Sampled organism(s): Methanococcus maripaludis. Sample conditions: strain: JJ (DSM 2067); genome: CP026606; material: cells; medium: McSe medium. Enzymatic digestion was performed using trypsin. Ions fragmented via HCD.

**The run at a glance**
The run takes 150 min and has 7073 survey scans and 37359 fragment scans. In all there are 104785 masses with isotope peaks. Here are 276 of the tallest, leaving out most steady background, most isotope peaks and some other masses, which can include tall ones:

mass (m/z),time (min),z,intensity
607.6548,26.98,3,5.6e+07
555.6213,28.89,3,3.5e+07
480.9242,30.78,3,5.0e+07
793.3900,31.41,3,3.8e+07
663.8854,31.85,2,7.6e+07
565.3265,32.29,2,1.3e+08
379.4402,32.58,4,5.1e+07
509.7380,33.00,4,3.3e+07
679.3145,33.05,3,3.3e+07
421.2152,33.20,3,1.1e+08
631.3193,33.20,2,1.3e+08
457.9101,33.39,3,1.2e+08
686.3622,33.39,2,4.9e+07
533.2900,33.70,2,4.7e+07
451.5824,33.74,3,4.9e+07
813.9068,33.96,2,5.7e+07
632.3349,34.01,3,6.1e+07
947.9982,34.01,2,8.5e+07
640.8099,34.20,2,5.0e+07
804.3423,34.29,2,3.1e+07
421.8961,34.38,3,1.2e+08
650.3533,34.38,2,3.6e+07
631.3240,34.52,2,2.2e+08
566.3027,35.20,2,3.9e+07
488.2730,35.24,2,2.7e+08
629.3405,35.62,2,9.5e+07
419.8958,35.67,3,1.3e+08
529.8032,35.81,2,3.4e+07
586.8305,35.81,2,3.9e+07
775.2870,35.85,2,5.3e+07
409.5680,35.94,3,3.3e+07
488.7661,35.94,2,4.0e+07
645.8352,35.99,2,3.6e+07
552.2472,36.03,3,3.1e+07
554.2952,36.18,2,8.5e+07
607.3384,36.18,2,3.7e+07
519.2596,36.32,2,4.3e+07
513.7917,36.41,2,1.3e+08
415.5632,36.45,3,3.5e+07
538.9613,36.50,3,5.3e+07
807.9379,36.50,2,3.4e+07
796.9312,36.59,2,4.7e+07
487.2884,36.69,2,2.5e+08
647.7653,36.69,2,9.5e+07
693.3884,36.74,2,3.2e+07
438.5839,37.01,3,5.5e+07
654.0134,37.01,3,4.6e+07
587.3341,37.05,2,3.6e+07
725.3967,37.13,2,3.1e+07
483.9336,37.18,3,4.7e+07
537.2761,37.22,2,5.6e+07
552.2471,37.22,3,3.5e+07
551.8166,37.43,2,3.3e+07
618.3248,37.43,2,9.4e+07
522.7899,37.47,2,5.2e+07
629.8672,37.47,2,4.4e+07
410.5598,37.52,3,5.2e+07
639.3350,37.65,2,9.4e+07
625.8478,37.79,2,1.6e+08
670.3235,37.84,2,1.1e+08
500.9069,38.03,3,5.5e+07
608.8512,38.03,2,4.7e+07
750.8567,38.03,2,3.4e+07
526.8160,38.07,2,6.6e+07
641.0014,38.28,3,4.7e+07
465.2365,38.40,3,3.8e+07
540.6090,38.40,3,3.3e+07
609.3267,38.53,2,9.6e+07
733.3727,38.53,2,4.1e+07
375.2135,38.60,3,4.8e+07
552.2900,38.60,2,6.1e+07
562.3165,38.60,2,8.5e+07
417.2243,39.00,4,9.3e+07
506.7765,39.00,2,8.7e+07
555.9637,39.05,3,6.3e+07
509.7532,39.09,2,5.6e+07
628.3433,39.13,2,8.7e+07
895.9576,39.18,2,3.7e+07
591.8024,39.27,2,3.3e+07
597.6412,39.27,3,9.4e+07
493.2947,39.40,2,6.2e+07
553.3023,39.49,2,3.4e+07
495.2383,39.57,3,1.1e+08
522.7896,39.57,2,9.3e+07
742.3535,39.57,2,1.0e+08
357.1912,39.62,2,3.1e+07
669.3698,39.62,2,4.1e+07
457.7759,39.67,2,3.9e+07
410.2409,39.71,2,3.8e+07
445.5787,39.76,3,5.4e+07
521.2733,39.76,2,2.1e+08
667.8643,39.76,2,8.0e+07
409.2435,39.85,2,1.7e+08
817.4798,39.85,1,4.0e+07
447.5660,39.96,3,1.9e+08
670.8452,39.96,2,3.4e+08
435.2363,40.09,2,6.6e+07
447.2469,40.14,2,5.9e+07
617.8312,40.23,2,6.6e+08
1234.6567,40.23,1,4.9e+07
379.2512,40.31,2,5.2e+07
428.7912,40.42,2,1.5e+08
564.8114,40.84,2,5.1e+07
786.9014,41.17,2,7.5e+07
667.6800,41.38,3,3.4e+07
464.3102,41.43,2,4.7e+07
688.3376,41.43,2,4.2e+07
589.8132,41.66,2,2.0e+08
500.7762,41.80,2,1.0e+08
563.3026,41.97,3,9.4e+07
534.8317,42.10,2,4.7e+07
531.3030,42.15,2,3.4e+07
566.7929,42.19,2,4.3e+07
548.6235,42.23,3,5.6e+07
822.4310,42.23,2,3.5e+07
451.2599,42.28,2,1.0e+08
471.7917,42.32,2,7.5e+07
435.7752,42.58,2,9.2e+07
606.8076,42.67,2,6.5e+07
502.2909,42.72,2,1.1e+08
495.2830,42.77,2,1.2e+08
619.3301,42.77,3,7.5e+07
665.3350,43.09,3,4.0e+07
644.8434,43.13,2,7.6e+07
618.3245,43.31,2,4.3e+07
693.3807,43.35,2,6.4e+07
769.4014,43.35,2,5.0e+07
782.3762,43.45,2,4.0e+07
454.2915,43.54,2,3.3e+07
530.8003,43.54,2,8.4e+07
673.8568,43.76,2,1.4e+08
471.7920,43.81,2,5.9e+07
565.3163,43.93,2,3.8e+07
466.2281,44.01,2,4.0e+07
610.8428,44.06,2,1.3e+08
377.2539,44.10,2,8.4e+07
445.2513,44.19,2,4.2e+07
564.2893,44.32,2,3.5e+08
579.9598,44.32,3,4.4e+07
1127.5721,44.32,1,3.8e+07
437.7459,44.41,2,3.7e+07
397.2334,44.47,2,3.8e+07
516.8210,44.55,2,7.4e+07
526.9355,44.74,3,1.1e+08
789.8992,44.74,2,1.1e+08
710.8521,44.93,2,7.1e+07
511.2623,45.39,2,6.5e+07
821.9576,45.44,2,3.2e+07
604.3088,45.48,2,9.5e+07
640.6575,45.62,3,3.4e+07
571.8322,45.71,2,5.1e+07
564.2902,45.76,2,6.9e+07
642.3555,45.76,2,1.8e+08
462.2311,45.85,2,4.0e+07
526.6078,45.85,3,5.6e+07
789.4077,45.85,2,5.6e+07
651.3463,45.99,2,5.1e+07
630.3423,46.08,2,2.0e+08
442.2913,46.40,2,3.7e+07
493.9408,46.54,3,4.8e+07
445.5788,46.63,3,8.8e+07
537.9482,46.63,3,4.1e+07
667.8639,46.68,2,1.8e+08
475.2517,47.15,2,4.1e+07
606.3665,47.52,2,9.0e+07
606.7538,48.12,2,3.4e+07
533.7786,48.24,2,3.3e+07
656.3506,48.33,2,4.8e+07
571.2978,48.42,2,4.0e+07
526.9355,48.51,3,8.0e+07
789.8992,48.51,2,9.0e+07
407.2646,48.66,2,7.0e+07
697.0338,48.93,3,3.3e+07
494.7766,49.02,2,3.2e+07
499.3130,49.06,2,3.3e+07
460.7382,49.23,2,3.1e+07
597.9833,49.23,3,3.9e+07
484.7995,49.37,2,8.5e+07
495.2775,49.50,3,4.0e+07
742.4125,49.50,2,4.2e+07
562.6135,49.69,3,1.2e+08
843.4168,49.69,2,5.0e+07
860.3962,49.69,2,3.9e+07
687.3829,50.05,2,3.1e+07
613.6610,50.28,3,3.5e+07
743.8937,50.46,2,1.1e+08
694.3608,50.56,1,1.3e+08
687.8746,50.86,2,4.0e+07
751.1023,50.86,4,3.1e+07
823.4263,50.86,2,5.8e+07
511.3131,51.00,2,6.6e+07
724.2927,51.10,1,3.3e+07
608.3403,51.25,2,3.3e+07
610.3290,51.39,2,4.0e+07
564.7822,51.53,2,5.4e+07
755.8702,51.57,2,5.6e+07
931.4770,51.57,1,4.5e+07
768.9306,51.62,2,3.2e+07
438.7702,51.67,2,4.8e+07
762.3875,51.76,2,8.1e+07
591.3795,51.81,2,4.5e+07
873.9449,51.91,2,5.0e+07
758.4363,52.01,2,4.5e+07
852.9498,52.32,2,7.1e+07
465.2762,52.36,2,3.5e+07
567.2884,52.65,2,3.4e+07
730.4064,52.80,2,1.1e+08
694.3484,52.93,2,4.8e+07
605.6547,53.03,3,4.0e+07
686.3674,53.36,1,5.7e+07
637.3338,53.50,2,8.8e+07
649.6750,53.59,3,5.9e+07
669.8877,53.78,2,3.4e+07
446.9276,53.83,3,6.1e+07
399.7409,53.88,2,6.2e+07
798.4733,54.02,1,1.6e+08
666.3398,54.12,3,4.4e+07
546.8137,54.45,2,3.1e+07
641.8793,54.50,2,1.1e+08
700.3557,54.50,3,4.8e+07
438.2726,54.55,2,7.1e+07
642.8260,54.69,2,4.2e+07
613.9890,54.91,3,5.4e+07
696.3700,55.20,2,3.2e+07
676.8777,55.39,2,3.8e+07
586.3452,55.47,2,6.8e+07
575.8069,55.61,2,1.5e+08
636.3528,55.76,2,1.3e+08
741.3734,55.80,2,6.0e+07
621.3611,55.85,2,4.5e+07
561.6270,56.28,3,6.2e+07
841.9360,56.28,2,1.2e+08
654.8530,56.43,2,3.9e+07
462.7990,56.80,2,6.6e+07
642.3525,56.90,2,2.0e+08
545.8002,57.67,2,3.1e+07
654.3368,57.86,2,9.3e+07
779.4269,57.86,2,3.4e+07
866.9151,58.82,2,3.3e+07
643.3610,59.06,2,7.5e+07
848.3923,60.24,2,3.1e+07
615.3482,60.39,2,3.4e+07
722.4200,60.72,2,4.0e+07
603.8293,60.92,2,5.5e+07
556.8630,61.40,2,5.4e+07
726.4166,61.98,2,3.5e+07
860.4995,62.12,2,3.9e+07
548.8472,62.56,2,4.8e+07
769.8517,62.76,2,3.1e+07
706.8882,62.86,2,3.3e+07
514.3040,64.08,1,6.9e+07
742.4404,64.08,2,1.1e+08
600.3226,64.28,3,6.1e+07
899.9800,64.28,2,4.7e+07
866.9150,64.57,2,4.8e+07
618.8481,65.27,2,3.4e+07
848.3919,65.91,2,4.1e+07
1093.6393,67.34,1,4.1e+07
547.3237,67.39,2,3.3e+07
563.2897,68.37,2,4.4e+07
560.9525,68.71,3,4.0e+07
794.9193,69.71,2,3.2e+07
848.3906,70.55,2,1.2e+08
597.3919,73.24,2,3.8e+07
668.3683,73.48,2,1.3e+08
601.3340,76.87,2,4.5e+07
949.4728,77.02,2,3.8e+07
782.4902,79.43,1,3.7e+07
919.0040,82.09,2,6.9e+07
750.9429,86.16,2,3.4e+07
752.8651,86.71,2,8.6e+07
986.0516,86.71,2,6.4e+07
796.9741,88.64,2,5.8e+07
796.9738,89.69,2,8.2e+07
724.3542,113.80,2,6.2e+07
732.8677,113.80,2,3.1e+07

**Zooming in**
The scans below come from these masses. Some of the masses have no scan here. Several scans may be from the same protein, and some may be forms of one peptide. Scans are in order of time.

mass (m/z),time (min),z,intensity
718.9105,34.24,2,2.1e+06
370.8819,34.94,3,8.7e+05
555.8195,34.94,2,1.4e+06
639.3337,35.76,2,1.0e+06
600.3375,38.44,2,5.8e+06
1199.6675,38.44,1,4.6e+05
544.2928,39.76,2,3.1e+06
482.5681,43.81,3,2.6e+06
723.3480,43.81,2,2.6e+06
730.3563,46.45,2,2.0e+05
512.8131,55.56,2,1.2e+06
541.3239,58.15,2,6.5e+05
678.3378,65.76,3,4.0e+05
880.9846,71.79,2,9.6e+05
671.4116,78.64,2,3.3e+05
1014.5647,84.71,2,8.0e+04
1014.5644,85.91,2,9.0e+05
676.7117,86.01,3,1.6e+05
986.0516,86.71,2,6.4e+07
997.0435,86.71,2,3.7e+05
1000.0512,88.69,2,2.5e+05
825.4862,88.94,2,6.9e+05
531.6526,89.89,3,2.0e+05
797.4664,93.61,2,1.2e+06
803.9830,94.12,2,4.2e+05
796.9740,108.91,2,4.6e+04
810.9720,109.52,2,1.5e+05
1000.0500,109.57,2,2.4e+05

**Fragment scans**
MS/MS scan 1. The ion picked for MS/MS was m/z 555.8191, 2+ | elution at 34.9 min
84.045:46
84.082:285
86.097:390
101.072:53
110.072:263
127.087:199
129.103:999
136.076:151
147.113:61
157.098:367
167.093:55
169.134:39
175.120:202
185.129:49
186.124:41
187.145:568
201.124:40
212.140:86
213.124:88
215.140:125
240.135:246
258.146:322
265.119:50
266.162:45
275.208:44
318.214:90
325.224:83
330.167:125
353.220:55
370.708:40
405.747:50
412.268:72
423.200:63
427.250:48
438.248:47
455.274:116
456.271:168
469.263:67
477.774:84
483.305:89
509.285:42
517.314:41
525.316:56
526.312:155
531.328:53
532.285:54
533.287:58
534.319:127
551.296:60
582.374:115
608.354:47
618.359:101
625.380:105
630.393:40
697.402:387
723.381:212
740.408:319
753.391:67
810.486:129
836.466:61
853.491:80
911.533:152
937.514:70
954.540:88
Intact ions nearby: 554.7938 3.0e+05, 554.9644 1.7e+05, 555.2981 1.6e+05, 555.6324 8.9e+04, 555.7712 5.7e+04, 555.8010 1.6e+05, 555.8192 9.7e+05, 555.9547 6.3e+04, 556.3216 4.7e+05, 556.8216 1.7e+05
Peptide: GVTIDVAHK(+43.01)K
Posterior probability: 0.90
From: Elongation factor 1-alpha (tuf, Q6LXI1)
Fragment annotation: {"129.103": "a2", "187.145": "internal TI-CO", "86.097": "immonium L/I", "157.098": "b2", "258.146": "b3", "740.408": "y6", "84.082": "immonium K-NH3", "110.072": "immonium H", "240.135": "b3-H2O", "723.381": "y6-NH3", "526.312": "y4", "215.140": "internal TI", "330.167": "internal TID", "455.274": "y3", "625.380": "y5", "318.214": "y2", "954.540": "y8", "477.774": "y8++", "853.491": "y7", "937.514": "y8-NH3", "469.263": "y8-NH3++", "423.200": "internal DVAH", "836.466": "y7-NH3", "147.113": "y1", "353.220": "b4-H2O", "427.250": "y7++", "608.354": "y5-NH3", "438.248": "y3-NH3", "509.285": "y4-NH3", "201.124": "internal VT", "370.708": "y6++"}

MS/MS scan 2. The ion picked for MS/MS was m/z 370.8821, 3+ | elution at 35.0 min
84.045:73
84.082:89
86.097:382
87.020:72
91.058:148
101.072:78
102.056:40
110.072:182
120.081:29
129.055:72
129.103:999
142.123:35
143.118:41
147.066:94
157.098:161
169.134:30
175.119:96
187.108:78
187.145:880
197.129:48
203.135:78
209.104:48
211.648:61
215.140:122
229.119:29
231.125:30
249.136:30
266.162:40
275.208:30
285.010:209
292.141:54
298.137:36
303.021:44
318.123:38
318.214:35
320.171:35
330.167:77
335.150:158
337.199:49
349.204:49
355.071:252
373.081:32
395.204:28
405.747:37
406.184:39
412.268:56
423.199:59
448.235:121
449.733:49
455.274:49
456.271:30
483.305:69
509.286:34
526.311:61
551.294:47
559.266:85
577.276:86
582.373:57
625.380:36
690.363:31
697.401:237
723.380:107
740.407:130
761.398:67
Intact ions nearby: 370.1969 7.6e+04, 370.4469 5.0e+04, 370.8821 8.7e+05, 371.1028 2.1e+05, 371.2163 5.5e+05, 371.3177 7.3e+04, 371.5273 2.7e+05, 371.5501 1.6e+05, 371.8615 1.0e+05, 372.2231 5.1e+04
The same neutral mass and time as scan 1, whose b2, y2, y3, y4, y5 and y6 are here too. So it is probably the same peptide, although on its own this scan gives no match.
Peptide: unknown

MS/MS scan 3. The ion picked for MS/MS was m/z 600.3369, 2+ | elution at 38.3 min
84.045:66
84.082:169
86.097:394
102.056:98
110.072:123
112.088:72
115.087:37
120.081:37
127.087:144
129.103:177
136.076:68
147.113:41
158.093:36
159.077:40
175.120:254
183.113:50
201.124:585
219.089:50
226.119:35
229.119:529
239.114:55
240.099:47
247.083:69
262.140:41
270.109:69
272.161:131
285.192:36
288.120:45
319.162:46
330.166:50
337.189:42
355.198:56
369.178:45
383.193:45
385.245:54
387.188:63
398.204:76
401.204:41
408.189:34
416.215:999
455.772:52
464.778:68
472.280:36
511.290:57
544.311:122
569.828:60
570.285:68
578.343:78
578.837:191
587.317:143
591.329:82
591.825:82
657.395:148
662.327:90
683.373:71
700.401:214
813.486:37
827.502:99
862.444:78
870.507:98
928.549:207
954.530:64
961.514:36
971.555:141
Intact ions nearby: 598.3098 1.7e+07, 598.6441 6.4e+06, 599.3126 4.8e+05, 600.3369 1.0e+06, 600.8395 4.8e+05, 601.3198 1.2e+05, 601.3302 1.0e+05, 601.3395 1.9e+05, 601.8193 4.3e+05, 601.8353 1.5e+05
Peptide: VETGIIK(+43.01)PGDK
Posterior probability: 0.90
From: Elongation factor 1-alpha (tuf, Q6LXI1)
Fragment annotation: {"416.215": "y4", "201.124": "a2", "229.119": "b2", "86.097": "immonium L/I", "700.401": "y6", "129.103": "y1-H2O", "84.082": "immonium K-NH3", "587.317": "y5", "971.555": "y9", "272.161": "internal TGI", "870.507": "y8", "102.056": "immonium E", "591.825": "parent-NH3++", "591.329": "parent-H2O++", "398.204": "y4-H2O", "683.373": "y6-NH3", "270.109": "internal PGD", "570.285": "y5-NH3", "84.045": "immonium E-H2O", "954.530": "y9-NH3", "387.188": "b4", "385.245": "internal TGII", "330.166": "b3", "319.162": "y3", "369.178": "b4-H2O", "288.120": "internal ETG", "147.113": "y1", "262.140": "y2", "401.204": "internal ETGI", "159.077": "internal TG", "813.486": "y7", "285.192": "internal IK(+43.01)"}

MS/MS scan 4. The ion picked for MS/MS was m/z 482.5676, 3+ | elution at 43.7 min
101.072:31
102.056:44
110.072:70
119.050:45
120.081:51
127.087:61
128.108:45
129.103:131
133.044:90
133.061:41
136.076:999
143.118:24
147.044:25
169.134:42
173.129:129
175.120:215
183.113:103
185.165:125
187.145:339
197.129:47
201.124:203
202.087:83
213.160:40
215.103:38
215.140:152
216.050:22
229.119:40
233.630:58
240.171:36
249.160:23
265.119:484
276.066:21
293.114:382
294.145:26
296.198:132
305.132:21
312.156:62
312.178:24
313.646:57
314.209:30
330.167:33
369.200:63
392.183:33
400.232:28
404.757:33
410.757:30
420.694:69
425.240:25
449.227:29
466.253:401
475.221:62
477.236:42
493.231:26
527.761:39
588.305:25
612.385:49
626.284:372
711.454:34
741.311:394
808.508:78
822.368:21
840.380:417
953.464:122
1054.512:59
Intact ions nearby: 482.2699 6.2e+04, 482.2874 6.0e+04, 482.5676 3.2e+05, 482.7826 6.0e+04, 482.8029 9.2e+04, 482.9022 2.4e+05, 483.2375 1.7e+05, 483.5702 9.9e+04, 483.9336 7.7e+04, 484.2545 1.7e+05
Peptide: YEVTIVDC(+57.02)PGHR
Posterior probability: 0.99
From: Elongation factor 1-alpha (tuf, Q6LXI1)
Fragment annotation: {"136.076": "immonium Y", "265.119": "a2", "840.380": "y7", "466.253": "y4", "741.311": "y6", "293.114": "b2", "626.284": "y5", "187.145": "internal TI-CO", "175.120": "y1", "201.124": "internal VT", "215.140": "internal TI", "296.198": "internal VTI-H2O", "173.129": "internal VT-CO", "185.165": "internal IV-CO", "953.464": "y8", "183.113": "internal VT-H2O", "133.044": "immonium C(cam)", "110.072": "immonium H", "420.694": "y7++", "369.200": "y3", "312.156": "internal EVT-H2O", "475.221": "b4-H2O", "1054.512": "y9", "233.630": "y4++", "313.646": "y5++", "197.129": "internal TI-H2O", "102.056": "immonium E", "477.236": "y8++", "229.119": "internal EV", "213.160": "internal IV", "527.761": "y9++", "215.103": "internal VD", "330.167": "internal EVT", "392.183": "b3", "314.209": "internal VTI", "449.227": "y4-NH3", "493.231": "b4", "588.305": "b5-H2O", "312.178": "y2", "822.368": "y7-H2O", "276.066": "internal DC(+57.02)", "305.132": "y5-NH3++"}

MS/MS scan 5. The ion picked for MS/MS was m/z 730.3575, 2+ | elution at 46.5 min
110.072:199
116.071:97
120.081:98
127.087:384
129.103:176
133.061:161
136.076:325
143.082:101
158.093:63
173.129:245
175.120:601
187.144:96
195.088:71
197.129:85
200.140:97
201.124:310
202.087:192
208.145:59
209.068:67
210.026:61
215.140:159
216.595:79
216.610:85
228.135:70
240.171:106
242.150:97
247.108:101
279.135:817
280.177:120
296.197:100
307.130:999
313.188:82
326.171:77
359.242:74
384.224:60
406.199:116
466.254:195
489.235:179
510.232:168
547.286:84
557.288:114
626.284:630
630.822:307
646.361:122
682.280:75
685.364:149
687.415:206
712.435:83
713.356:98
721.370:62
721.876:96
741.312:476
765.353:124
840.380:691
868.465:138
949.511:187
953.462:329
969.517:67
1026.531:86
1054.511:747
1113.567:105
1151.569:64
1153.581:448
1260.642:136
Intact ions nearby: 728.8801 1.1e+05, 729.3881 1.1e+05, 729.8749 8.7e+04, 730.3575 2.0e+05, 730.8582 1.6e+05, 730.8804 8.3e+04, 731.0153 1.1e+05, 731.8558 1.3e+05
Relative to scan 4, the neutral mass is about 14.02 Da heavier. The peaks in common include scan 4's y1, y4, y5, y6, y7, y8 and y9. Moved by the same mass: scan 4's b2 to 307.130, b3 to 406.199.
Peptide: YE(+14.02)VTIVDC(+57.02)PGHR
Posterior probability: 0.90
From: Elongation factor 1-alpha (tuf, Q6LXI1)
Fragment annotation: {"307.130": "b2", "279.135": "a2", "1054.511": "y9", "840.380": "y7", "626.284": "y5", "175.120": "y1", "741.312": "y6", "1153.581": "y10", "953.462": "y8", "136.076": "immonium Y", "201.124": "internal VT", "173.129": "internal VT-CO", "110.072": "immonium H", "466.254": "y4", "489.235": "b4-H2O", "215.140": "internal TI", "406.199": "b3", "187.144": "internal TI-CO", "197.129": "internal TI-H2O", "195.088": "internal GH", "158.093": "y1-NH3"}

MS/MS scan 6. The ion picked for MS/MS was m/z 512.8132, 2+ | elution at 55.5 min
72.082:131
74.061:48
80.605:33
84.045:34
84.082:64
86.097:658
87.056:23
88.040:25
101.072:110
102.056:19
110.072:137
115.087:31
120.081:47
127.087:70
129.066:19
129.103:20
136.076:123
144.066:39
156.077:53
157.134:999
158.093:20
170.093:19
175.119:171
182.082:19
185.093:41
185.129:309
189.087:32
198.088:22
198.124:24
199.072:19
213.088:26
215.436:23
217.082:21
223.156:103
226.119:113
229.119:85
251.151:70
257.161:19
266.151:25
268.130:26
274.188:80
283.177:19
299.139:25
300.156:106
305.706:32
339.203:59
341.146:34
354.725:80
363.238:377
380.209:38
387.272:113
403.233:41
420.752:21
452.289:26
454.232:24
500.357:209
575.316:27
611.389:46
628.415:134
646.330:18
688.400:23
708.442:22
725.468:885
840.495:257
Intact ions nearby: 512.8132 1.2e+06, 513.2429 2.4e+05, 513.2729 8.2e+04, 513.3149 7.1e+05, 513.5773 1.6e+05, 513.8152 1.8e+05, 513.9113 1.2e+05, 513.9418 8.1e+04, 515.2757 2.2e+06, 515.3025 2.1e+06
Peptide: AIDPQLIVR
Posterior probability: 0.99
From: Elongation factor 1-alpha (tuf, Q6LXI1)
Fragment annotation: {"157.134": "a2", "725.468": "y6", "86.097": "immonium L/I", "363.238": "y6++", "185.129": "b2", "840.495": "y7", "500.357": "y4", "175.119": "y1", "628.415": "y5", "72.082": "immonium V", "226.119": "internal PQ", "387.272": "y3", "101.072": "immonium Q", "300.156": "b3", "229.119": "internal ID", "354.725": "y6-NH3++", "274.188": "y2", "339.203": "internal PQL", "611.389": "y5-NH3", "185.093": "internal DP-CO", "84.045": "immonium Q-NH3", "341.146": "internal DPQ", "213.088": "internal DP", "452.289": "internal PQLI", "88.040": "immonium D", "198.124": "internal PQ-CO", "454.232": "internal IDPQ", "708.442": "y6-NH3", "420.752": "y7++", "158.093": "y1-NH3", "257.161": "y2-NH3"}

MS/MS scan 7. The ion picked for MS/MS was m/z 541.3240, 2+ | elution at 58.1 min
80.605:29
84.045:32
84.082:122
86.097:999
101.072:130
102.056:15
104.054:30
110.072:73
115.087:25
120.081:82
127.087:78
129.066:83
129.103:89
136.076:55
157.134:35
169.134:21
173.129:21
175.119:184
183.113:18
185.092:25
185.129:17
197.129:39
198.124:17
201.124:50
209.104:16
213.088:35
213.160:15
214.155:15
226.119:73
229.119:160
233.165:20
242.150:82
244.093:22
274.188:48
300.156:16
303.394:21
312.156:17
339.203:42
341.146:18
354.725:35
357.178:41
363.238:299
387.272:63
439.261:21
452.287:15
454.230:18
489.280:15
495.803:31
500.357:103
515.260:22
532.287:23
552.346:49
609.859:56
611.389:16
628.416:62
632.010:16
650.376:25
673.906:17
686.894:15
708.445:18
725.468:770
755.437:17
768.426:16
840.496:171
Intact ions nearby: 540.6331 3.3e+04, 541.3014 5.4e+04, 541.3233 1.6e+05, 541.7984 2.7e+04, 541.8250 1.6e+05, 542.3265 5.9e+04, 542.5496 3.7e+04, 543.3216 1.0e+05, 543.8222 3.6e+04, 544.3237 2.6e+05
Compared with scan 6, the neutral mass is about 57.02 Da heavier. Recurring here: that scan's y1, y2, y3, y4, y5, y6, y6++ and y7. Shifted by that mass: that scan's b2 to 242.150 (b3 here), b3 to 357.178 (b4 here).
Peptide: GAIDPQLIVR
Posterior probability: 0.99
From: Elongation factor 1-alpha (tuf, Q6LXI1)
Fragment annotation: {"86.097": "immonium L/I", "725.468": "y6", "363.238": "y6++", "175.119": "y1", "840.496": "y7", "229.119": "internal ID", "101.072": "a2", "500.357": "y4", "129.066": "b2", "242.150": "b3", "226.119": "internal PQ", "387.272": "y3", "628.416": "y5", "201.124": "internal ID-CO", "274.188": "y2", "339.203": "internal PQL", "357.178": "b4", "354.725": "y6-NH3++", "213.088": "internal DP", "157.134": "internal AI-CO", "84.045": "immonium Q-NH3", "185.092": "internal DP-CO", "708.445": "y6-NH3", "341.146": "internal DPQ", "454.230": "b5", "198.124": "internal PQ-CO", "185.129": "internal AI", "300.156": "internal AID", "611.389": "y5-NH3", "214.155": "a3", "213.160": "internal IV", "452.287": "internal PQLI"}

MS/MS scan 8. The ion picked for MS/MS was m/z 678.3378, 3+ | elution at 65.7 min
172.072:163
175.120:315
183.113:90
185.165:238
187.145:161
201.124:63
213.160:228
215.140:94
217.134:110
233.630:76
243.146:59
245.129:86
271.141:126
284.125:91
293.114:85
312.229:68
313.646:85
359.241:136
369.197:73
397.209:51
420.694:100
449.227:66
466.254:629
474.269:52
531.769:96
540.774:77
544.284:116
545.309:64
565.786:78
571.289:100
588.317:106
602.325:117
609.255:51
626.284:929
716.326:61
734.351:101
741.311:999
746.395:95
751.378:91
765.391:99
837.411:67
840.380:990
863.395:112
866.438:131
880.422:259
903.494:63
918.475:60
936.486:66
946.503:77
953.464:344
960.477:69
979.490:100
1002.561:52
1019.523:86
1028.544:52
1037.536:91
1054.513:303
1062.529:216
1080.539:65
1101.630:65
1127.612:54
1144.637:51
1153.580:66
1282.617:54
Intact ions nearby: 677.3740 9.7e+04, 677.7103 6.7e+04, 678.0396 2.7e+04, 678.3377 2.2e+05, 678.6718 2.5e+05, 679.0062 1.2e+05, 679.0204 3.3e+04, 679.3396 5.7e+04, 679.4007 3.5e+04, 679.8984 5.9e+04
Peptide: (+43.01)-FPTAKYEVTIVDC(+57.02)PGHR
Posterior probability: 0.45
From: Elongation factor 1-alpha (tuf, Q6LXI1), if the peptide is right
Fragment annotation: {"741.311": "y6", "840.380": "y7", "626.284": "y5", "466.254": "y4", "953.464": "y8", "175.120": "y1", "1054.513": "y9", "880.422": "b7", "185.165": "internal IV-CO", "213.160": "internal IV", "1062.529": "b9-H2O", "187.145": "internal TI-CO", "863.395": "b7-NH3", "588.317": "b5", "734.351": "b6-NH3", "979.490": "b8", "571.289": "b5-NH3", "420.694": "y7++", "531.769": "b9-H2O++", "215.140": "internal TI", "751.378": "b6", "183.113": "internal VT-H2O", "313.646": "y5++", "293.114": "internal YE", "540.774": "b9++", "233.630": "y4++", "369.197": "y3", "1153.580": "y10", "449.227": "y4-NH3", "1080.539": "b9", "201.124": "internal VT", "1282.617": "y11", "609.255": "y5-NH3"}

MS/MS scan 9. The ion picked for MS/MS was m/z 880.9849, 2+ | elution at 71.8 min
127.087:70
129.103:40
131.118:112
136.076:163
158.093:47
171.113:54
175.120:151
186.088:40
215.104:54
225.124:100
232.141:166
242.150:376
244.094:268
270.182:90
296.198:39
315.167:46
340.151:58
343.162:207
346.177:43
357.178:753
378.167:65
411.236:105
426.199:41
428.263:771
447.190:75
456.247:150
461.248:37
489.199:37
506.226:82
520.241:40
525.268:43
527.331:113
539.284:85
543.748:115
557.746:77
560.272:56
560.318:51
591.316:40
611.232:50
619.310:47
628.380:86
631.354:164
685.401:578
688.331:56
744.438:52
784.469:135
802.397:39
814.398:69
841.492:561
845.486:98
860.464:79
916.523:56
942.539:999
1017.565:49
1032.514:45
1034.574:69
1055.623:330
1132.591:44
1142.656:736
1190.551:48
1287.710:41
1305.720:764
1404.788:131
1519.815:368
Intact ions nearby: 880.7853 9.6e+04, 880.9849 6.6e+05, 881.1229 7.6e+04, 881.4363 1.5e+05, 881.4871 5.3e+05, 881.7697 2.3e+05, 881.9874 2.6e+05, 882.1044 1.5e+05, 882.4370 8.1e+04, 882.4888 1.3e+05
Peptide: IQDVYSITGVGTVPVGR
Posterior probability: 0.99
From: Elongation factor 1-alpha (tuf, Q6LXI1)
Fragment annotation: {"942.539": "y10", "428.263": "y4", "1305.720": "y13", "357.178": "b3", "1142.656": "y12", "685.401": "y7", "841.492": "y9", "242.150": "b2", "1519.815": "y15", "1055.623": "y11", "244.094": "internal QD", "343.162": "internal QDV", "232.141": "y2", "136.076": "immonium Y", "175.120": "y1", "456.247": "b4", "784.469": "y8", "1404.788": "y14", "527.331": "y5", "411.236": "y4-NH3", "225.124": "b2-NH3", "628.380": "y6", "506.226": "internal QDVY", "378.167": "internal DVY", "340.151": "b3-NH3", "688.331": "b6-H2O", "215.104": "internal DV", "158.093": "y1-NH3", "619.310": "b5", "315.167": "internal TGVG", "1287.710": "y13-H2O", "591.316": "a5", "802.397": "b7-NH3", "296.198": "internal VPV"}

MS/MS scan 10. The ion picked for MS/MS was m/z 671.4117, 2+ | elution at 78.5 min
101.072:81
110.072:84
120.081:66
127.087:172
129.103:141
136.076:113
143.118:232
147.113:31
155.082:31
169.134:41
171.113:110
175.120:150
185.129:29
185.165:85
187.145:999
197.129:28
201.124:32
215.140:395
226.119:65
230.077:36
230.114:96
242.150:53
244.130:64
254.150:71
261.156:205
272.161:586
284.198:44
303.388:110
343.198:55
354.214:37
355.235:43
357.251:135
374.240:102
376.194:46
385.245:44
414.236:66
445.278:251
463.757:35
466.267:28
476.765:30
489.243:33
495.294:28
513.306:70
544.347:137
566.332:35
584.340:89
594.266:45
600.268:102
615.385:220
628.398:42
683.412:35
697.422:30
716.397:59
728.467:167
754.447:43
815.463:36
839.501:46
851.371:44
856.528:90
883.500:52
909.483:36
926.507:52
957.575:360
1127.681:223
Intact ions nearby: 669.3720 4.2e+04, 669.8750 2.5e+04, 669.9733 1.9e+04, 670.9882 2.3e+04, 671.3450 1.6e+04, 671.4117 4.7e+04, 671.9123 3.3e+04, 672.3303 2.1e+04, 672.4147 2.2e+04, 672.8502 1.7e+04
Peptide: TLGITQLAVAINK
Posterior probability: 0.99
From: Elongation factor 1-alpha (tuf, Q6LXI1)
Fragment annotation: {"187.145": "a2", "272.161": "b3", "215.140": "b2", "957.575": "y9", "445.278": "y4", "143.118": "internal LG-CO", "1127.681": "y11", "615.385": "y6", "261.156": "y2", "728.467": "y7", "129.103": "y1-H2O", "544.347": "y5", "357.251": "a4", "171.113": "internal LG", "374.240": "y3", "230.114": "internal TQ", "856.528": "y8", "101.072": "immonium Q", "254.150": "b3-H2O", "414.236": "internal TQLA", "244.130": "y2-NH3", "343.198": "internal ITQ", "242.150": "internal QL", "839.501": "y8-NH3", "284.198": "internal LGI", "385.245": "b4", "355.235": "internal LAVA", "147.113": "y1", "185.129": "internal LA", "197.129": "b2-H2O"}

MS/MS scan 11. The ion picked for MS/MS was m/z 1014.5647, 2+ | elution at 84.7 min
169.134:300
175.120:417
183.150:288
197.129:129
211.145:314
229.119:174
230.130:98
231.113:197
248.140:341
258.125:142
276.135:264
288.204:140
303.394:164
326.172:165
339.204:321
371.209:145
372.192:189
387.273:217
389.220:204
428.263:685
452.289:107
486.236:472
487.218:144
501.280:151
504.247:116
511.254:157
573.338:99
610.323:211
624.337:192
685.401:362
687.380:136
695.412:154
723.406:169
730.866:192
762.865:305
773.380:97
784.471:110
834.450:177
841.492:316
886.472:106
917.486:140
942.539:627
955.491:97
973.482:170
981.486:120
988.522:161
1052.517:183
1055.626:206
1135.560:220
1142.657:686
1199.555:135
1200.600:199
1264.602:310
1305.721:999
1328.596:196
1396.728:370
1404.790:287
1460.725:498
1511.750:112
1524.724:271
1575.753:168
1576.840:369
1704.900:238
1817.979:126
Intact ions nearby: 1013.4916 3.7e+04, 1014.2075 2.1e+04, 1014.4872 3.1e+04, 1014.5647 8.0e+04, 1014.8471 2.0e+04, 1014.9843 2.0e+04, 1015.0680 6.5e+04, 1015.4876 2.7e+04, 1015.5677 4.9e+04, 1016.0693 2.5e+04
Against scan 9, this peptide measures about 267.16 Da heavier. Shared peaks include that scan's y7, y8, y9, y10, y11, y12, y13 and y14. Moved by the same mass: scan 9's b3 to 624.337 (b5 here), b4 to 723.406 (b6 here), b5 to 886.472 (b7 here).
Peptide: LPIQD(+57.02)VYSITGVGTVPVGR
Posterior probability: 0.90
From: Elongation factor 1-alpha (tuf, Q6LXI1)
Fragment annotation: {"1305.721": "y13", "1142.657": "y12", "428.263": "y4", "942.539": "y10", "175.120": "y1", "1576.840": "y15", "685.401": "y7", "339.204": "internal PIQ", "841.492": "y9", "211.145": "b2", "169.134": "internal VP-CO", "183.150": "a2", "1404.790": "y14", "1704.900": "y16", "610.323": "internal PIQD(+57.02)V", "1055.626": "y11", "624.337": "b5", "723.406": "b6", "511.254": "internal PIQD(+57.02)", "695.412": "a6", "197.129": "internal VP", "1817.979": "y17", "784.471": "y8", "452.289": "b4", "886.472": "b7", "955.491": "b8-H2O"}

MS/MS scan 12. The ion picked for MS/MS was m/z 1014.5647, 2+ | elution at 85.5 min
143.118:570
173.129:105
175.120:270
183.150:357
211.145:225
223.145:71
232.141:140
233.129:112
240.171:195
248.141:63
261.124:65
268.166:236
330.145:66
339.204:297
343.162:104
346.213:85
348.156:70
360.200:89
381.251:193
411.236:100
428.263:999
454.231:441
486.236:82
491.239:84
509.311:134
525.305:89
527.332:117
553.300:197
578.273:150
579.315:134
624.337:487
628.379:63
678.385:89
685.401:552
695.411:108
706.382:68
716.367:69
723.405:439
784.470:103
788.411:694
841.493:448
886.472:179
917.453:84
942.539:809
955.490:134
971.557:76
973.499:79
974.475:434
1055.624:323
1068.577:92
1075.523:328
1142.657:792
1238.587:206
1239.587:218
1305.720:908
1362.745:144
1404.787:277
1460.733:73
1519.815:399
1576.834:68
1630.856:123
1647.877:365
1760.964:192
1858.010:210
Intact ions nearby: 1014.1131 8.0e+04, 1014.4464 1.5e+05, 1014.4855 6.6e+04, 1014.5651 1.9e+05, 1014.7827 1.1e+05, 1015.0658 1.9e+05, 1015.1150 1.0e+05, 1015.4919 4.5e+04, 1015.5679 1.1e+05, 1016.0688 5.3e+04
The same precursor as scan 11. A modification may sit on another residue here, which would move the fragments between the two sites. The peaks in common include scan 11's y7, y8, y9, y10, y11, y12, y13 and y14.
Peptide: (+57.02)-LPIQDVYSITGVGTVPVGR
Posterior probability: 0.85
From: Elongation factor 1-alpha (tuf, Q6LXI1)
Fragment annotation: {"428.263": "y4", "1305.720": "y13", "942.539": "y10", "1142.657": "y12", "143.118": "a1", "685.401": "y7", "624.337": "b5", "841.493": "y9", "454.231": "internal PIQD", "723.405": "b6", "1519.815": "y15", "1647.877": "y16", "183.150": "internal PI-CO", "1055.624": "y11", "339.204": "internal PIQ", "1404.787": "y14", "175.120": "y1", "268.166": "b2", "211.145": "internal PI", "1858.010": "y18", "553.300": "internal PIQDV", "240.171": "a2", "381.251": "b3", "1760.964": "y17", "886.472": "b7", "232.141": "y2", "509.311": "b4", "955.490": "b8-H2O", "1630.856": "y16-NH3", "527.332": "y5", "695.411": "a6", "343.162": "internal QDV", "784.470": "y8", "411.236": "y4-NH3", "1068.577": "b9-H2O", "973.499": "b8", "716.367": "internal PIQDVY", "706.382": "b6-NH3", "628.379": "y6"}

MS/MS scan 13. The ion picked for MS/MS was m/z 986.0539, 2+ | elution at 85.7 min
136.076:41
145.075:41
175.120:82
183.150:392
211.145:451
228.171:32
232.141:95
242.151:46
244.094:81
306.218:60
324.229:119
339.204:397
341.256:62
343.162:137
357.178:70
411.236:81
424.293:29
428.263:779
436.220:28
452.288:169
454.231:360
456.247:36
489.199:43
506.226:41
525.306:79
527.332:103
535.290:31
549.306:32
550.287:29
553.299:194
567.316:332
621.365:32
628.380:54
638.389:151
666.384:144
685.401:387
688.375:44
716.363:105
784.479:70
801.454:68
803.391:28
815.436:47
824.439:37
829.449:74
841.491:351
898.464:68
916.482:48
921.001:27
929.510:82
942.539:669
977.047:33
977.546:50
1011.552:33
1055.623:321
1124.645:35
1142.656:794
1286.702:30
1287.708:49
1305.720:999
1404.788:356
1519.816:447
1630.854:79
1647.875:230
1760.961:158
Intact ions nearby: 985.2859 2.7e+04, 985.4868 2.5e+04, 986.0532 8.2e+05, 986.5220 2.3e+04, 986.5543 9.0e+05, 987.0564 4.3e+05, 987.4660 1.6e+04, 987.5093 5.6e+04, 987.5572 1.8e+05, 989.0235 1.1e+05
Against scan 11, this peptide measures about 57.02 Da lighter. Shared peaks include scan 11's y4, y7, y9, y10, y11, y12, y13 and y14. Shifted by that mass: scan 11's b5 to 567.316, b6 to 666.384, b7 to 829.449, y15 to 1519.816, y16 to 1647.875.
Peptide: LPIQDVYSITGVGTVPVGR
Posterior probability: 0.99
From: Elongation factor 1-alpha (tuf, Q6LXI1)
Fragment annotation: {"1305.720": "y13", "1142.656": "y12", "428.263": "y4", "942.539": "y10", "211.145": "b2", "1519.816": "y15", "339.204": "internal PIQ", "183.150": "a2", "685.401": "y7", "454.231": "internal PIQD", "1404.788": "y14", "841.491": "y9", "567.316": "b5", "1055.623": "y11", "1647.875": "y16", "553.299": "internal PIQDV", "452.288": "b4", "1760.961": "y17", "638.389": "a6", "666.384": "b6", "343.162": "internal QDV", "324.229": "b3", "716.363": "internal PIQDVY", "527.332": "y5", "232.141": "y2", "175.120": "y1", "929.510": "y18++", "411.236": "y4-NH3", "244.094": "internal QD", "1630.854": "y16-NH3", "829.449": "b7", "357.178": "internal IQD", "898.464": "b8-H2O", "801.454": "a7", "306.218": "b3-H2O", "628.380": "y6", "977.546": "parent-NH3++", "1287.708": "y13-H2O", "916.482": "b8", "815.436": "y16-H2O++", "242.151": "internal IQ", "136.076": "immonium Y", "506.226": "internal QDVY", "824.439": "y16++", "456.247": "internal IQDV", "1124.645": "y12-H2O", "977.047": "parent-H2O++", "1011.552": "b9-H2O", "549.306": "b5-H2O", "1286.702": "b12", "550.287": "b5-NH3", "424.293": "a4", "921.001": "y18-NH3++"}

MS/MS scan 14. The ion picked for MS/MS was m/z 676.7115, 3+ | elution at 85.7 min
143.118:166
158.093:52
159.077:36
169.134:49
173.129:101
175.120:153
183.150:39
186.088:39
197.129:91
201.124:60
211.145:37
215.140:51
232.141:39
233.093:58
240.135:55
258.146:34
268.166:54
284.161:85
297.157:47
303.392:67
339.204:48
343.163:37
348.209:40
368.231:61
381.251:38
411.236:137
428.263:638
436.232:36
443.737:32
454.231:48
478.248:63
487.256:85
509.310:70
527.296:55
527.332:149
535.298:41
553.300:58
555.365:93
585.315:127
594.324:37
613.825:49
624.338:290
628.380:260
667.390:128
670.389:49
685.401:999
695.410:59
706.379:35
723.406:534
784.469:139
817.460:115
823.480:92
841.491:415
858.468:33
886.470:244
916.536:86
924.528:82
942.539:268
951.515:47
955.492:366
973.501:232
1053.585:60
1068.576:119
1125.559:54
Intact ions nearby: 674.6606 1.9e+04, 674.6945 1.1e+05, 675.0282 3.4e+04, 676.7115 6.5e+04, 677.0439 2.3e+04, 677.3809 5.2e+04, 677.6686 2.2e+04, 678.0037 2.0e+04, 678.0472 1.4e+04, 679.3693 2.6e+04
The same neutral mass as scan 11, in a different charge state. A modification may sit on another residue here, which would move the fragments between the two sites. Shared peaks include scan 11's b6, b7, y1, y4, y7, y8, y9 and y10.
Peptide: (+57.02)-LPIQDVYSITGVGTVPVGR
Posterior probability: 0.70
From: Elongation factor 1-alpha (tuf, Q6LXI1), if the peptide is right
Fragment annotation: {"685.401": "y7", "428.263": "y4", "723.406": "b6", "841.491": "y9", "955.492": "b8-H2O", "624.338": "b5", "942.539": "y10", "628.380": "y6", "886.470": "b7", "973.501": "b8", "143.118": "a1", "175.120": "y1", "527.332": "y5", "784.469": "y8", "411.236": "y4-NH3", "667.390": "y7-H2O", "1068.576": "b9-H2O", "173.129": "internal SI-CO", "823.480": "y9-H2O", "197.129": "internal VP", "924.528": "y10-H2O", "509.310": "b4", "201.124": "internal SI", "695.410": "a6", "553.300": "internal PIQDV", "240.135": "internal TGV-H2O", "268.166": "b2", "158.093": "y1-NH3", "215.140": "internal IT", "169.134": "internal VP-CO", "454.231": "internal PIQD", "339.204": "internal PIQ", "183.150": "internal PI-CO", "232.141": "y2", "381.251": "b3", "343.163": "internal QDV", "211.145": "internal PI", "159.077": "internal TG", "706.379": "b6-NH3", "258.146": "internal TGV"}

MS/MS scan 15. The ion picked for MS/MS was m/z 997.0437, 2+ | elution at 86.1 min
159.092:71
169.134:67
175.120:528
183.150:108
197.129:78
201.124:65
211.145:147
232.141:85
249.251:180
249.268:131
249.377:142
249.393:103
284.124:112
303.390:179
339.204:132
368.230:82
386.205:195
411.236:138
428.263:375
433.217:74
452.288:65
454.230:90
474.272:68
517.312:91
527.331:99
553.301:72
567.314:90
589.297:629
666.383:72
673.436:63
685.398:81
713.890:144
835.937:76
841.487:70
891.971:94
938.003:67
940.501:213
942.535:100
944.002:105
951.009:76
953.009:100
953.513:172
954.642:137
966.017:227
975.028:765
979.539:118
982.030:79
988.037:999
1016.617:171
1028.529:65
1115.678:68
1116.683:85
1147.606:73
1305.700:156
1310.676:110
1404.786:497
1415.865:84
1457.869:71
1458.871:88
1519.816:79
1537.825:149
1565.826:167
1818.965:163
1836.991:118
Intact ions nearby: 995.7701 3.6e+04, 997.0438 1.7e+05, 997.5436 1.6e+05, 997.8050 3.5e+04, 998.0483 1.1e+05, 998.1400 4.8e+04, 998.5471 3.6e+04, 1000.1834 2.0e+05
Against scan 13, this peptide measures about 21.98 Da heavier. The peaks in common include that scan's y1, y2, y4, y5, y7, y9, y10 and y14. Moved by the same mass, divided by the ion's charge: scan 13's b5 to 589.297, y18++ to 940.501.
Peptide: LPIQDVYSITGVGTVPVGR, carrying a sodium ion in place of a proton (+21.982 Da) at an undetermined site
Posterior probability: 0.90
From: Elongation factor 1-alpha (tuf, Q6LXI1)
Fragment annotation: {"988.037": "parent-H2O++", "589.297": "b5", "175.120": "y1", "1404.786": "y14", "428.263": "y4", "940.501": "y18++", "1565.826": "b15", "1818.965": "b18", "1537.825": "a15", "211.145": "b2", "411.236": "y4-NH3", "339.204": "internal PIQ", "183.150": "a2", "942.535": "y10", "527.331": "y5", "891.971": "y17++", "232.141": "y2", "685.398": "y7", "197.129": "internal VP", "841.487": "y9", "169.134": "internal VP-CO", "452.288": "b4", "201.124": "internal SI"}

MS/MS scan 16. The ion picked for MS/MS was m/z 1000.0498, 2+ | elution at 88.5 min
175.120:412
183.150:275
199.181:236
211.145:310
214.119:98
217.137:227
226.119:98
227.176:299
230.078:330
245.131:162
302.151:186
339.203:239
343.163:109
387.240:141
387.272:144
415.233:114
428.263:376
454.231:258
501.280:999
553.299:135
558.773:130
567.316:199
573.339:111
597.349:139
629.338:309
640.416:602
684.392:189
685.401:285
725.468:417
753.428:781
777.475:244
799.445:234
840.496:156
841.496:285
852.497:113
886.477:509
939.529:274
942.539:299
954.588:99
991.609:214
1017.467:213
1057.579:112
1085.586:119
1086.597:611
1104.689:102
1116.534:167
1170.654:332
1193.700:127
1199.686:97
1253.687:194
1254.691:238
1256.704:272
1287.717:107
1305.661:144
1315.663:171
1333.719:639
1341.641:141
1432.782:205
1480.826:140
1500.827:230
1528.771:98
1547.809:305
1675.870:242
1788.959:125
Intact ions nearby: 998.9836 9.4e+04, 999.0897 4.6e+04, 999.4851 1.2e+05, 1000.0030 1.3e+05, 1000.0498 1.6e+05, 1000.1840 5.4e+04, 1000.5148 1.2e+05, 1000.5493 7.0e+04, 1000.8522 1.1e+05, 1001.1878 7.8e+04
Against scan 13, the neutral mass is about 27.99 Da heavier. Recurring here: scan 13's b2, b5, y1, y4, y7, y9 and y10. Shifted by that mass: that scan's y12 to 1170.654, y13 to 1333.719, y14 to 1432.782, y15 to 1547.809, y16 to 1675.870.
Peptide: LPIQDVYS(+27.99)ITGVGTVPVGR
Posterior probability: 0.85
From: Elongation factor 1-alpha (tuf, Q6LXI1)
Fragment annotation: {"1333.719": "y13", "175.120": "y1", "428.263": "y4", "1170.654": "y12", "211.145": "b2", "1547.809": "y15", "942.539": "y10", "685.401": "y7", "841.496": "y9", "183.150": "a2", "454.231": "internal PIQD", "1675.870": "y16", "339.203": "internal PIQ", "1432.782": "y14", "567.316": "b5", "553.299": "internal PIQDV", "1788.959": "y17", "343.163": "internal QDV", "214.119": "internal GVG"}

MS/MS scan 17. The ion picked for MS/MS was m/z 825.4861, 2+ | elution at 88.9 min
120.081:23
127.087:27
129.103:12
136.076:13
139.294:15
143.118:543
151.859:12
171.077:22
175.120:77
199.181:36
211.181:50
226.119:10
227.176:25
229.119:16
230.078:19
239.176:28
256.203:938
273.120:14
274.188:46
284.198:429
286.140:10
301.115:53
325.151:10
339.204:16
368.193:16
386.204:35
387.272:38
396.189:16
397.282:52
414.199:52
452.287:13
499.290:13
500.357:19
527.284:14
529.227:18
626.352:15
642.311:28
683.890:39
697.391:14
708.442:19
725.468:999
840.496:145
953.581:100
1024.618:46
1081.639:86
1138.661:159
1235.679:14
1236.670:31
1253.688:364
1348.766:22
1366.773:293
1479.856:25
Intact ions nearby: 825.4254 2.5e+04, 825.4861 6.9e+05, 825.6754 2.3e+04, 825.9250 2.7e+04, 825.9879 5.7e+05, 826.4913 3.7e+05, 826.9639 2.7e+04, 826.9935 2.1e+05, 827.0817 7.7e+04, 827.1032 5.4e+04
Compared with scan 7, the neutral mass is about 568.32 Da heavier. Shared peaks include that scan's y1, y2, y3, y4, y6 and y7. Moved by the same mass: scan 7's b2 to 697.391 (b7 here).
Peptide: (+57.02)-LLLDGGAIDPQLIVR
Posterior probability: 0.85
From: Elongation factor 1-alpha (tuf, Q6LXI1)
Fragment annotation: {"725.468": "y6", "256.203": "a2", "143.118": "a1", "284.198": "b2", "1253.688": "y12", "1366.773": "y13", "1138.661": "y11", "840.496": "y7", "953.581": "y8", "1081.639": "y10", "175.120": "y1", "301.115": "internal DGGA", "397.282": "b3", "1024.618": "y9", "274.188": "y2", "683.890": "y13++", "387.272": "y3", "199.181": "internal LL-CO", "1236.670": "y12-NH3", "1479.856": "y14", "227.176": "internal LL", "1348.766": "y13-H2O", "500.357": "y4", "708.442": "y6-NH3", "230.078": "internal DGG", "229.119": "internal LD", "339.204": "internal PQL", "626.352": "b6", "697.391": "b7", "1235.679": "y12-H2O", "452.287": "internal PQLI", "226.119": "internal PQ", "286.140": "internal LDG"}

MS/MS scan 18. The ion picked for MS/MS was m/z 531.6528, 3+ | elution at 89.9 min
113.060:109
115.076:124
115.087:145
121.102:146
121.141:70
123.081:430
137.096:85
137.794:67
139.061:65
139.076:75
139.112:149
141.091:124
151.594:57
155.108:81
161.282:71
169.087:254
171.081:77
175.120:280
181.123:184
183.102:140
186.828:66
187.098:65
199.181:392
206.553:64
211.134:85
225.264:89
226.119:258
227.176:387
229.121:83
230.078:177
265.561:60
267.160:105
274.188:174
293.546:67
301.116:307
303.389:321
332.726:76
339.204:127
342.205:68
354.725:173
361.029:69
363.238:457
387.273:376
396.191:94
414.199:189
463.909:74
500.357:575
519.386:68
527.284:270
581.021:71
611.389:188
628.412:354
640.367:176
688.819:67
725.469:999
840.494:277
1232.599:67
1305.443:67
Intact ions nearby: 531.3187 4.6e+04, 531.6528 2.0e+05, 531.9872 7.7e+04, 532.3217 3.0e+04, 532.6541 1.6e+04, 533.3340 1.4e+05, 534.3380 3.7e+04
Relative to scan 17, this peptide measures about 57.02 Da lighter. The peaks in common include scan 17's y1, y2, y3, y4, y6 and y7. Moved by the same mass: scan 17's b2 to 227.176, b7 to 640.367.
Peptide: LLLDGGAIDPQLIVR
Posterior probability: 0.99
From: Elongation factor 1-alpha (tuf, Q6LXI1)
Fragment annotation: {"725.469": "y6", "500.357": "y4", "363.238": "y6++", "199.181": "a2", "227.176": "b2", "387.273": "y3", "628.412": "y5", "301.116": "internal DGGA", "175.120": "y1", "840.494": "y7", "226.119": "internal PQ", "611.389": "y5-NH3", "230.078": "internal DGG", "640.367": "b7", "274.188": "y2", "354.725": "y6-NH3++", "339.204": "internal PQL", "229.121": "internal LD", "342.205": "internal LLD"}

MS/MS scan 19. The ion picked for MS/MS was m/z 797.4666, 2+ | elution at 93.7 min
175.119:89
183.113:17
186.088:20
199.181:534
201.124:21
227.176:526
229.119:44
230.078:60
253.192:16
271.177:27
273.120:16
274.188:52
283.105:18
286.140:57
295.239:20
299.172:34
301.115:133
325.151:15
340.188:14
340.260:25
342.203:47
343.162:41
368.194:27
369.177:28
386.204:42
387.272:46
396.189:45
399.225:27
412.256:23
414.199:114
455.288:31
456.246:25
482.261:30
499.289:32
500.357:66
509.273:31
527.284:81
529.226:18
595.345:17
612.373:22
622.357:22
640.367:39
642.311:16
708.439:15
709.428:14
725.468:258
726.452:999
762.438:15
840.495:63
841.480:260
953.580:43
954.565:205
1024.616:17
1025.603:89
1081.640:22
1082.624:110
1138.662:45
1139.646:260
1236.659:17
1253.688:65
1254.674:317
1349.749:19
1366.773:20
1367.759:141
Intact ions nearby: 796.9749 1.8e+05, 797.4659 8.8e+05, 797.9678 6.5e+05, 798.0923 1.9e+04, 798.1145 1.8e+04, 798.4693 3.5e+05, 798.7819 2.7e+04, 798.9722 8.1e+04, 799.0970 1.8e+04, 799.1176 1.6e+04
Against scan 18, this peptide measures about 0.98 Da heavier. The peaks in common include scan 18's b2, b7, y1, y2, y3 and y4. Moved by the same mass: scan 18's y6 to 726.452, y7 to 841.480.
Peptide: LLLDGGAIDPQ(+0.98)LIVR
Posterior probability: 0.98
From: Elongation factor 1-alpha (tuf, Q6LXI1)
Fragment annotation: {"726.452": "y6", "199.181": "a2", "227.176": "b2", "1254.674": "y12", "1139.646": "y11", "841.480": "y7", "954.565": "y8", "1367.759": "y13", "301.115": "internal DGGA", "1082.624": "y10", "175.119": "y1", "1025.603": "y9", "500.357": "y4", "230.078": "internal DGG", "286.140": "internal LDG", "274.188": "y2", "342.203": "internal LLD", "387.272": "y3", "229.119": "internal LD", "343.162": "internal LDGG", "640.367": "b7", "299.172": "internal GGAI", "455.288": "b4", "399.225": "internal LLDG", "340.260": "b3", "622.357": "b7-H2O", "612.373": "y5-NH3", "201.124": "internal LD-CO", "186.088": "internal GGA", "1349.749": "y13-H2O", "1236.659": "y12-H2O", "709.428": "y6-NH3", "340.188": "internal PQ(+0.98)L"}

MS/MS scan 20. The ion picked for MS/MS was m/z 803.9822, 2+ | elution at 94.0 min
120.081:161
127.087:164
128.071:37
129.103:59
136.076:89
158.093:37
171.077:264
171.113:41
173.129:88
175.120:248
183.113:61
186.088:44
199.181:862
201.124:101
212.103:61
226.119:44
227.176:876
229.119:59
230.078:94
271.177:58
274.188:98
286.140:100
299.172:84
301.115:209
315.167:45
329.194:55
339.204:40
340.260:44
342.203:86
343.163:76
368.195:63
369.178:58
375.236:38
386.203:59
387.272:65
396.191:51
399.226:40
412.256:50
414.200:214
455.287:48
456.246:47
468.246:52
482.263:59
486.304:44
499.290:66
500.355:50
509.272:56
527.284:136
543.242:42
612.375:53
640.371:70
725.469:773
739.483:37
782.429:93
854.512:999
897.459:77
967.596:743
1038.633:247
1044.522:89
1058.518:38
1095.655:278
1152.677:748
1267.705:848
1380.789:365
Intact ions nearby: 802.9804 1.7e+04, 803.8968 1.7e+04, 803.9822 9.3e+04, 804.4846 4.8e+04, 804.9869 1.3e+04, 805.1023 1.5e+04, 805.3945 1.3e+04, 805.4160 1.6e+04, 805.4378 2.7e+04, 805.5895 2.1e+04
Peptide: no confident match

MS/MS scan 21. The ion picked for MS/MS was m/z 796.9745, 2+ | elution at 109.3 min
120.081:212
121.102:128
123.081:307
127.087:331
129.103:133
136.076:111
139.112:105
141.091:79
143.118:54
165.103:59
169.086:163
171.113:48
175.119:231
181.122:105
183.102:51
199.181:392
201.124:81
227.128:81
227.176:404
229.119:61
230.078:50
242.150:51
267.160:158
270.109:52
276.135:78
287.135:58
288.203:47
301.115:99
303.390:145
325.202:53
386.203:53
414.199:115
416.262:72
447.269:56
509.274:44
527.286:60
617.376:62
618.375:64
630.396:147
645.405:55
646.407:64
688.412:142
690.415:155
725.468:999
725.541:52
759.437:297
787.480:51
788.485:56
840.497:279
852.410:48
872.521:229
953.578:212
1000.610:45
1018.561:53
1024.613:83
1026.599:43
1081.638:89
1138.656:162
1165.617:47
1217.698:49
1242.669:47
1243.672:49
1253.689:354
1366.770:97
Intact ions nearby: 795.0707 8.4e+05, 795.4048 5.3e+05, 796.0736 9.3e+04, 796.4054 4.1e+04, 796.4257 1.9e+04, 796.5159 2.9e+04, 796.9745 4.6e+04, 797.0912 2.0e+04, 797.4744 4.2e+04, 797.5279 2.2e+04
The same neutral mass as scan 18, in a different charge state, but 19 min later. Recurring here: scan 18's b2, y1, y6 and y7.
Peptide: LLLDGGAIDPQLIVR
Posterior probability: 0.99
From: Elongation factor 1-alpha (tuf, Q6LXI1)
Fragment annotation: {"725.468": "y6", "227.176": "b2", "199.181": "a2", "1253.689": "y12", "840.497": "y7", "175.119": "y1", "953.578": "y8", "1138.656": "y11", "301.115": "internal DGGA", "1366.770": "y13", "1081.638": "y10", "1024.613": "y9", "242.150": "internal GAI", "230.078": "internal DGG"}

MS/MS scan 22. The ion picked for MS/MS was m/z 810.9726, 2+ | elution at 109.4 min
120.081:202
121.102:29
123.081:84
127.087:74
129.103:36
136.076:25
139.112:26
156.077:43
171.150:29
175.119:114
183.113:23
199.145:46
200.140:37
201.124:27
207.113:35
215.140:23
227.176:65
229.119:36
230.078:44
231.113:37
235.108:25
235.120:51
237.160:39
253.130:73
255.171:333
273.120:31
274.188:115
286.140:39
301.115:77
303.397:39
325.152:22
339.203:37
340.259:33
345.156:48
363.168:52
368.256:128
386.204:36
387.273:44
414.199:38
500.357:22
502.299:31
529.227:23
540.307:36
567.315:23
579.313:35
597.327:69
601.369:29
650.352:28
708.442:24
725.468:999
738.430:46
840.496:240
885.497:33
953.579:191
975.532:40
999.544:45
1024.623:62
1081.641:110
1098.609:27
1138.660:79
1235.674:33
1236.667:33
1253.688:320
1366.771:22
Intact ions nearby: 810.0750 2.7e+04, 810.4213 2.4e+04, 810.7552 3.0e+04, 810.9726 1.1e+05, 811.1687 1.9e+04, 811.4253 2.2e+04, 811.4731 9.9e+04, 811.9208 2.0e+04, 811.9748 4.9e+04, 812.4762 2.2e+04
Against scan 18, this peptide measures about 27.99 Da heavier. Shared peaks include scan 18's y1, y2, y3, y4, y6 and y7. Shifted by that mass: that scan's b2 to 255.171.
Peptide: (+27.99)-LLLDGGAIDPQLIVR
Posterior probability: 0.85
From: Elongation factor 1-alpha (tuf, Q6LXI1)
Fragment annotation: {"725.468": "y6", "255.171": "b2", "1253.688": "y12", "840.496": "y7", "953.579": "y8", "368.256": "b3", "274.188": "y2", "175.119": "y1", "1081.641": "y10", "1138.660": "y11", "301.115": "internal DGGA", "597.327": "b6", "227.176": "a2", "1024.623": "y9", "387.273": "y3", "230.078": "internal DGG", "237.160": "b2-H2O", "286.140": "internal LDG", "339.203": "internal PQL", "229.119": "internal LD", "540.307": "b5", "579.313": "b6-H2O", "340.259": "a3", "1236.667": "y12-NH3", "1235.674": "y12-H2O", "650.352": "b7-H2O", "201.124": "internal LD-CO", "708.442": "y6-NH3", "1366.771": "y13", "500.357": "y4"}

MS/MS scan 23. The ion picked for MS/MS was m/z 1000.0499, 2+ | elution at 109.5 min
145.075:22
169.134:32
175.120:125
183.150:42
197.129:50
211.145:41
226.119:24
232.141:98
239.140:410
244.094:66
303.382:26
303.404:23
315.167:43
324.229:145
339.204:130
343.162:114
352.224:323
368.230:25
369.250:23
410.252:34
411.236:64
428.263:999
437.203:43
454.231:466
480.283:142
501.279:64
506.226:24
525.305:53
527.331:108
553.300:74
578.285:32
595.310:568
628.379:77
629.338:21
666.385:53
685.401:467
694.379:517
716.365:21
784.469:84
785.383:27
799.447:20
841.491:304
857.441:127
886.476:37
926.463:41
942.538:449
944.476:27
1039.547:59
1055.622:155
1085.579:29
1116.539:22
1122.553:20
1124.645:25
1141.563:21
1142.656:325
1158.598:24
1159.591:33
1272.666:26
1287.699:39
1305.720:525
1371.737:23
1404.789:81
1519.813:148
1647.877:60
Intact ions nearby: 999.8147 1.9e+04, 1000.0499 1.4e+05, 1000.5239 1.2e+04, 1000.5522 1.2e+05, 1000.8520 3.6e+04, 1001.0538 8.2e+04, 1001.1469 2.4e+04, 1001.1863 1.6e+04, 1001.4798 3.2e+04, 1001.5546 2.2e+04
Same precursor as scan 16, but 21 min later. A modification may sit on another residue here, which would move the fragments between the two sites. The peaks in common include scan 16's y1, y4, y7, y9 and y10.
Peptide: (+27.99)-LPIQDVYSITGVGTVPVGR
Posterior probability: 0.90
From: Elongation factor 1-alpha (tuf, Q6LXI1)
Fragment annotation: {"428.263": "y4", "595.310": "b5", "1305.720": "y13", "694.379": "b6", "685.401": "y7", "454.231": "internal PIQD", "942.538": "y10", "239.140": "b2", "1142.656": "y12", "352.224": "b3", "841.491": "y9", "1055.622": "y11", "1519.813": "y15", "324.229": "a3", "480.283": "b4", "339.204": "internal PIQ", "857.441": "b7", "175.120": "y1", "343.162": "internal QDV", "527.331": "y5", "232.141": "y2", "784.469": "y8", "1404.789": "y14", "628.379": "y6", "553.300": "internal PIQDV", "244.094": "internal QD", "411.236": "y4-NH3", "1647.877": "y16", "1039.547": "b9-H2O", "666.385": "a6", "197.129": "internal VP", "315.167": "internal TGVG", "211.145": "a2", "926.463": "b8-H2O", "1287.699": "y13-H2O", "410.252": "y4-H2O", "578.285": "b5-NH3", "169.134": "internal VP-CO", "944.476": "b8", "1124.645": "y12-H2O", "1158.598": "b10", "506.226": "internal QDVY", "716.365": "internal PIQDVY"}

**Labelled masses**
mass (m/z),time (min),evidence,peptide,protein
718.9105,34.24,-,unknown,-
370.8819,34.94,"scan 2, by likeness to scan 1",GVTIDVAHK(+43.01)K,tuf
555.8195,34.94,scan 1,GVTIDVAHK(+43.01)K,tuf
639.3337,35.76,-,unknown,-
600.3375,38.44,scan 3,VETGIIK(+43.01)PGDK,tuf
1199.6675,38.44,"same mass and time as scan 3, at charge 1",VETGIIK(+43.01)PGDK,tuf
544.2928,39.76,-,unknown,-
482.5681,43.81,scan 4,YEVTIVDC(+57.02)PGHR,tuf
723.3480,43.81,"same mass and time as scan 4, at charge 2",YEVTIVDC(+57.02)PGHR,tuf
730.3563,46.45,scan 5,YE(+14.02)VTIVDC(+57.02)PGHR,tuf
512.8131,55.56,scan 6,AIDPQLIVR,tuf
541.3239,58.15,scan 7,GAIDPQLIVR,tuf
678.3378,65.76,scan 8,(+43.01)-FPTAKYEVTIVDC(+57.02)PGHR (only a guess),"tuf, if the peptide is right"
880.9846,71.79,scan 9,IQDVYSITGVGTVPVGR,tuf
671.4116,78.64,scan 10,TLGITQLAVAINK,tuf
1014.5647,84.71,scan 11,LPIQD(+57.02)VYSITGVGTVPVGR,tuf
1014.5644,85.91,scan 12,(+57.02)-LPIQDVYSITGVGTVPVGR,tuf
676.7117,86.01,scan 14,(+57.02)-LPIQDVYSITGVGTVPVGR (uncertain),"tuf, if the peptide is right"
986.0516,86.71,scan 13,LPIQDVYSITGVGTVPVGR,tuf
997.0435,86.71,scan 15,"LPIQDVYSITGVGTVPVGR, carrying a sodium ion in place of a proton (+21.982 Da) at an undetermined site",tuf
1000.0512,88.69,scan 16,LPIQDVYS(+27.99)ITGVGTVPVGR,tuf
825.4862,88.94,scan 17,(+57.02)-LLLDGGAIDPQLIVR,tuf
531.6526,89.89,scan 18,LLLDGGAIDPQLIVR,tuf
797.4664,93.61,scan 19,LLLDGGAIDPQ(+0.98)LIVR,tuf
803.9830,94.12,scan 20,unknown,-
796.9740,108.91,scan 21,LLLDGGAIDPQLIVR,tuf
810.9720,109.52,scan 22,(+27.99)-LLLDGGAIDPQLIVR,tuf
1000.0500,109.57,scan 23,(+27.99)-LPIQDVYSITGVGTVPVGR,tuf

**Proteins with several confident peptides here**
- Scans 1, 3, 4, 5, 6, 7, 9, 10, 11, 12, 13, 15, 16, 17, 18, 19, 21, 22 and 23: 9 peptides of Elongation factor 1-alpha (tuf, Q6LXI1). These scans cover residues 27-41, 70-79, 85-96, 138-150 and 231-260 of its 428 residues. Scans 8 and 14 may belong here too.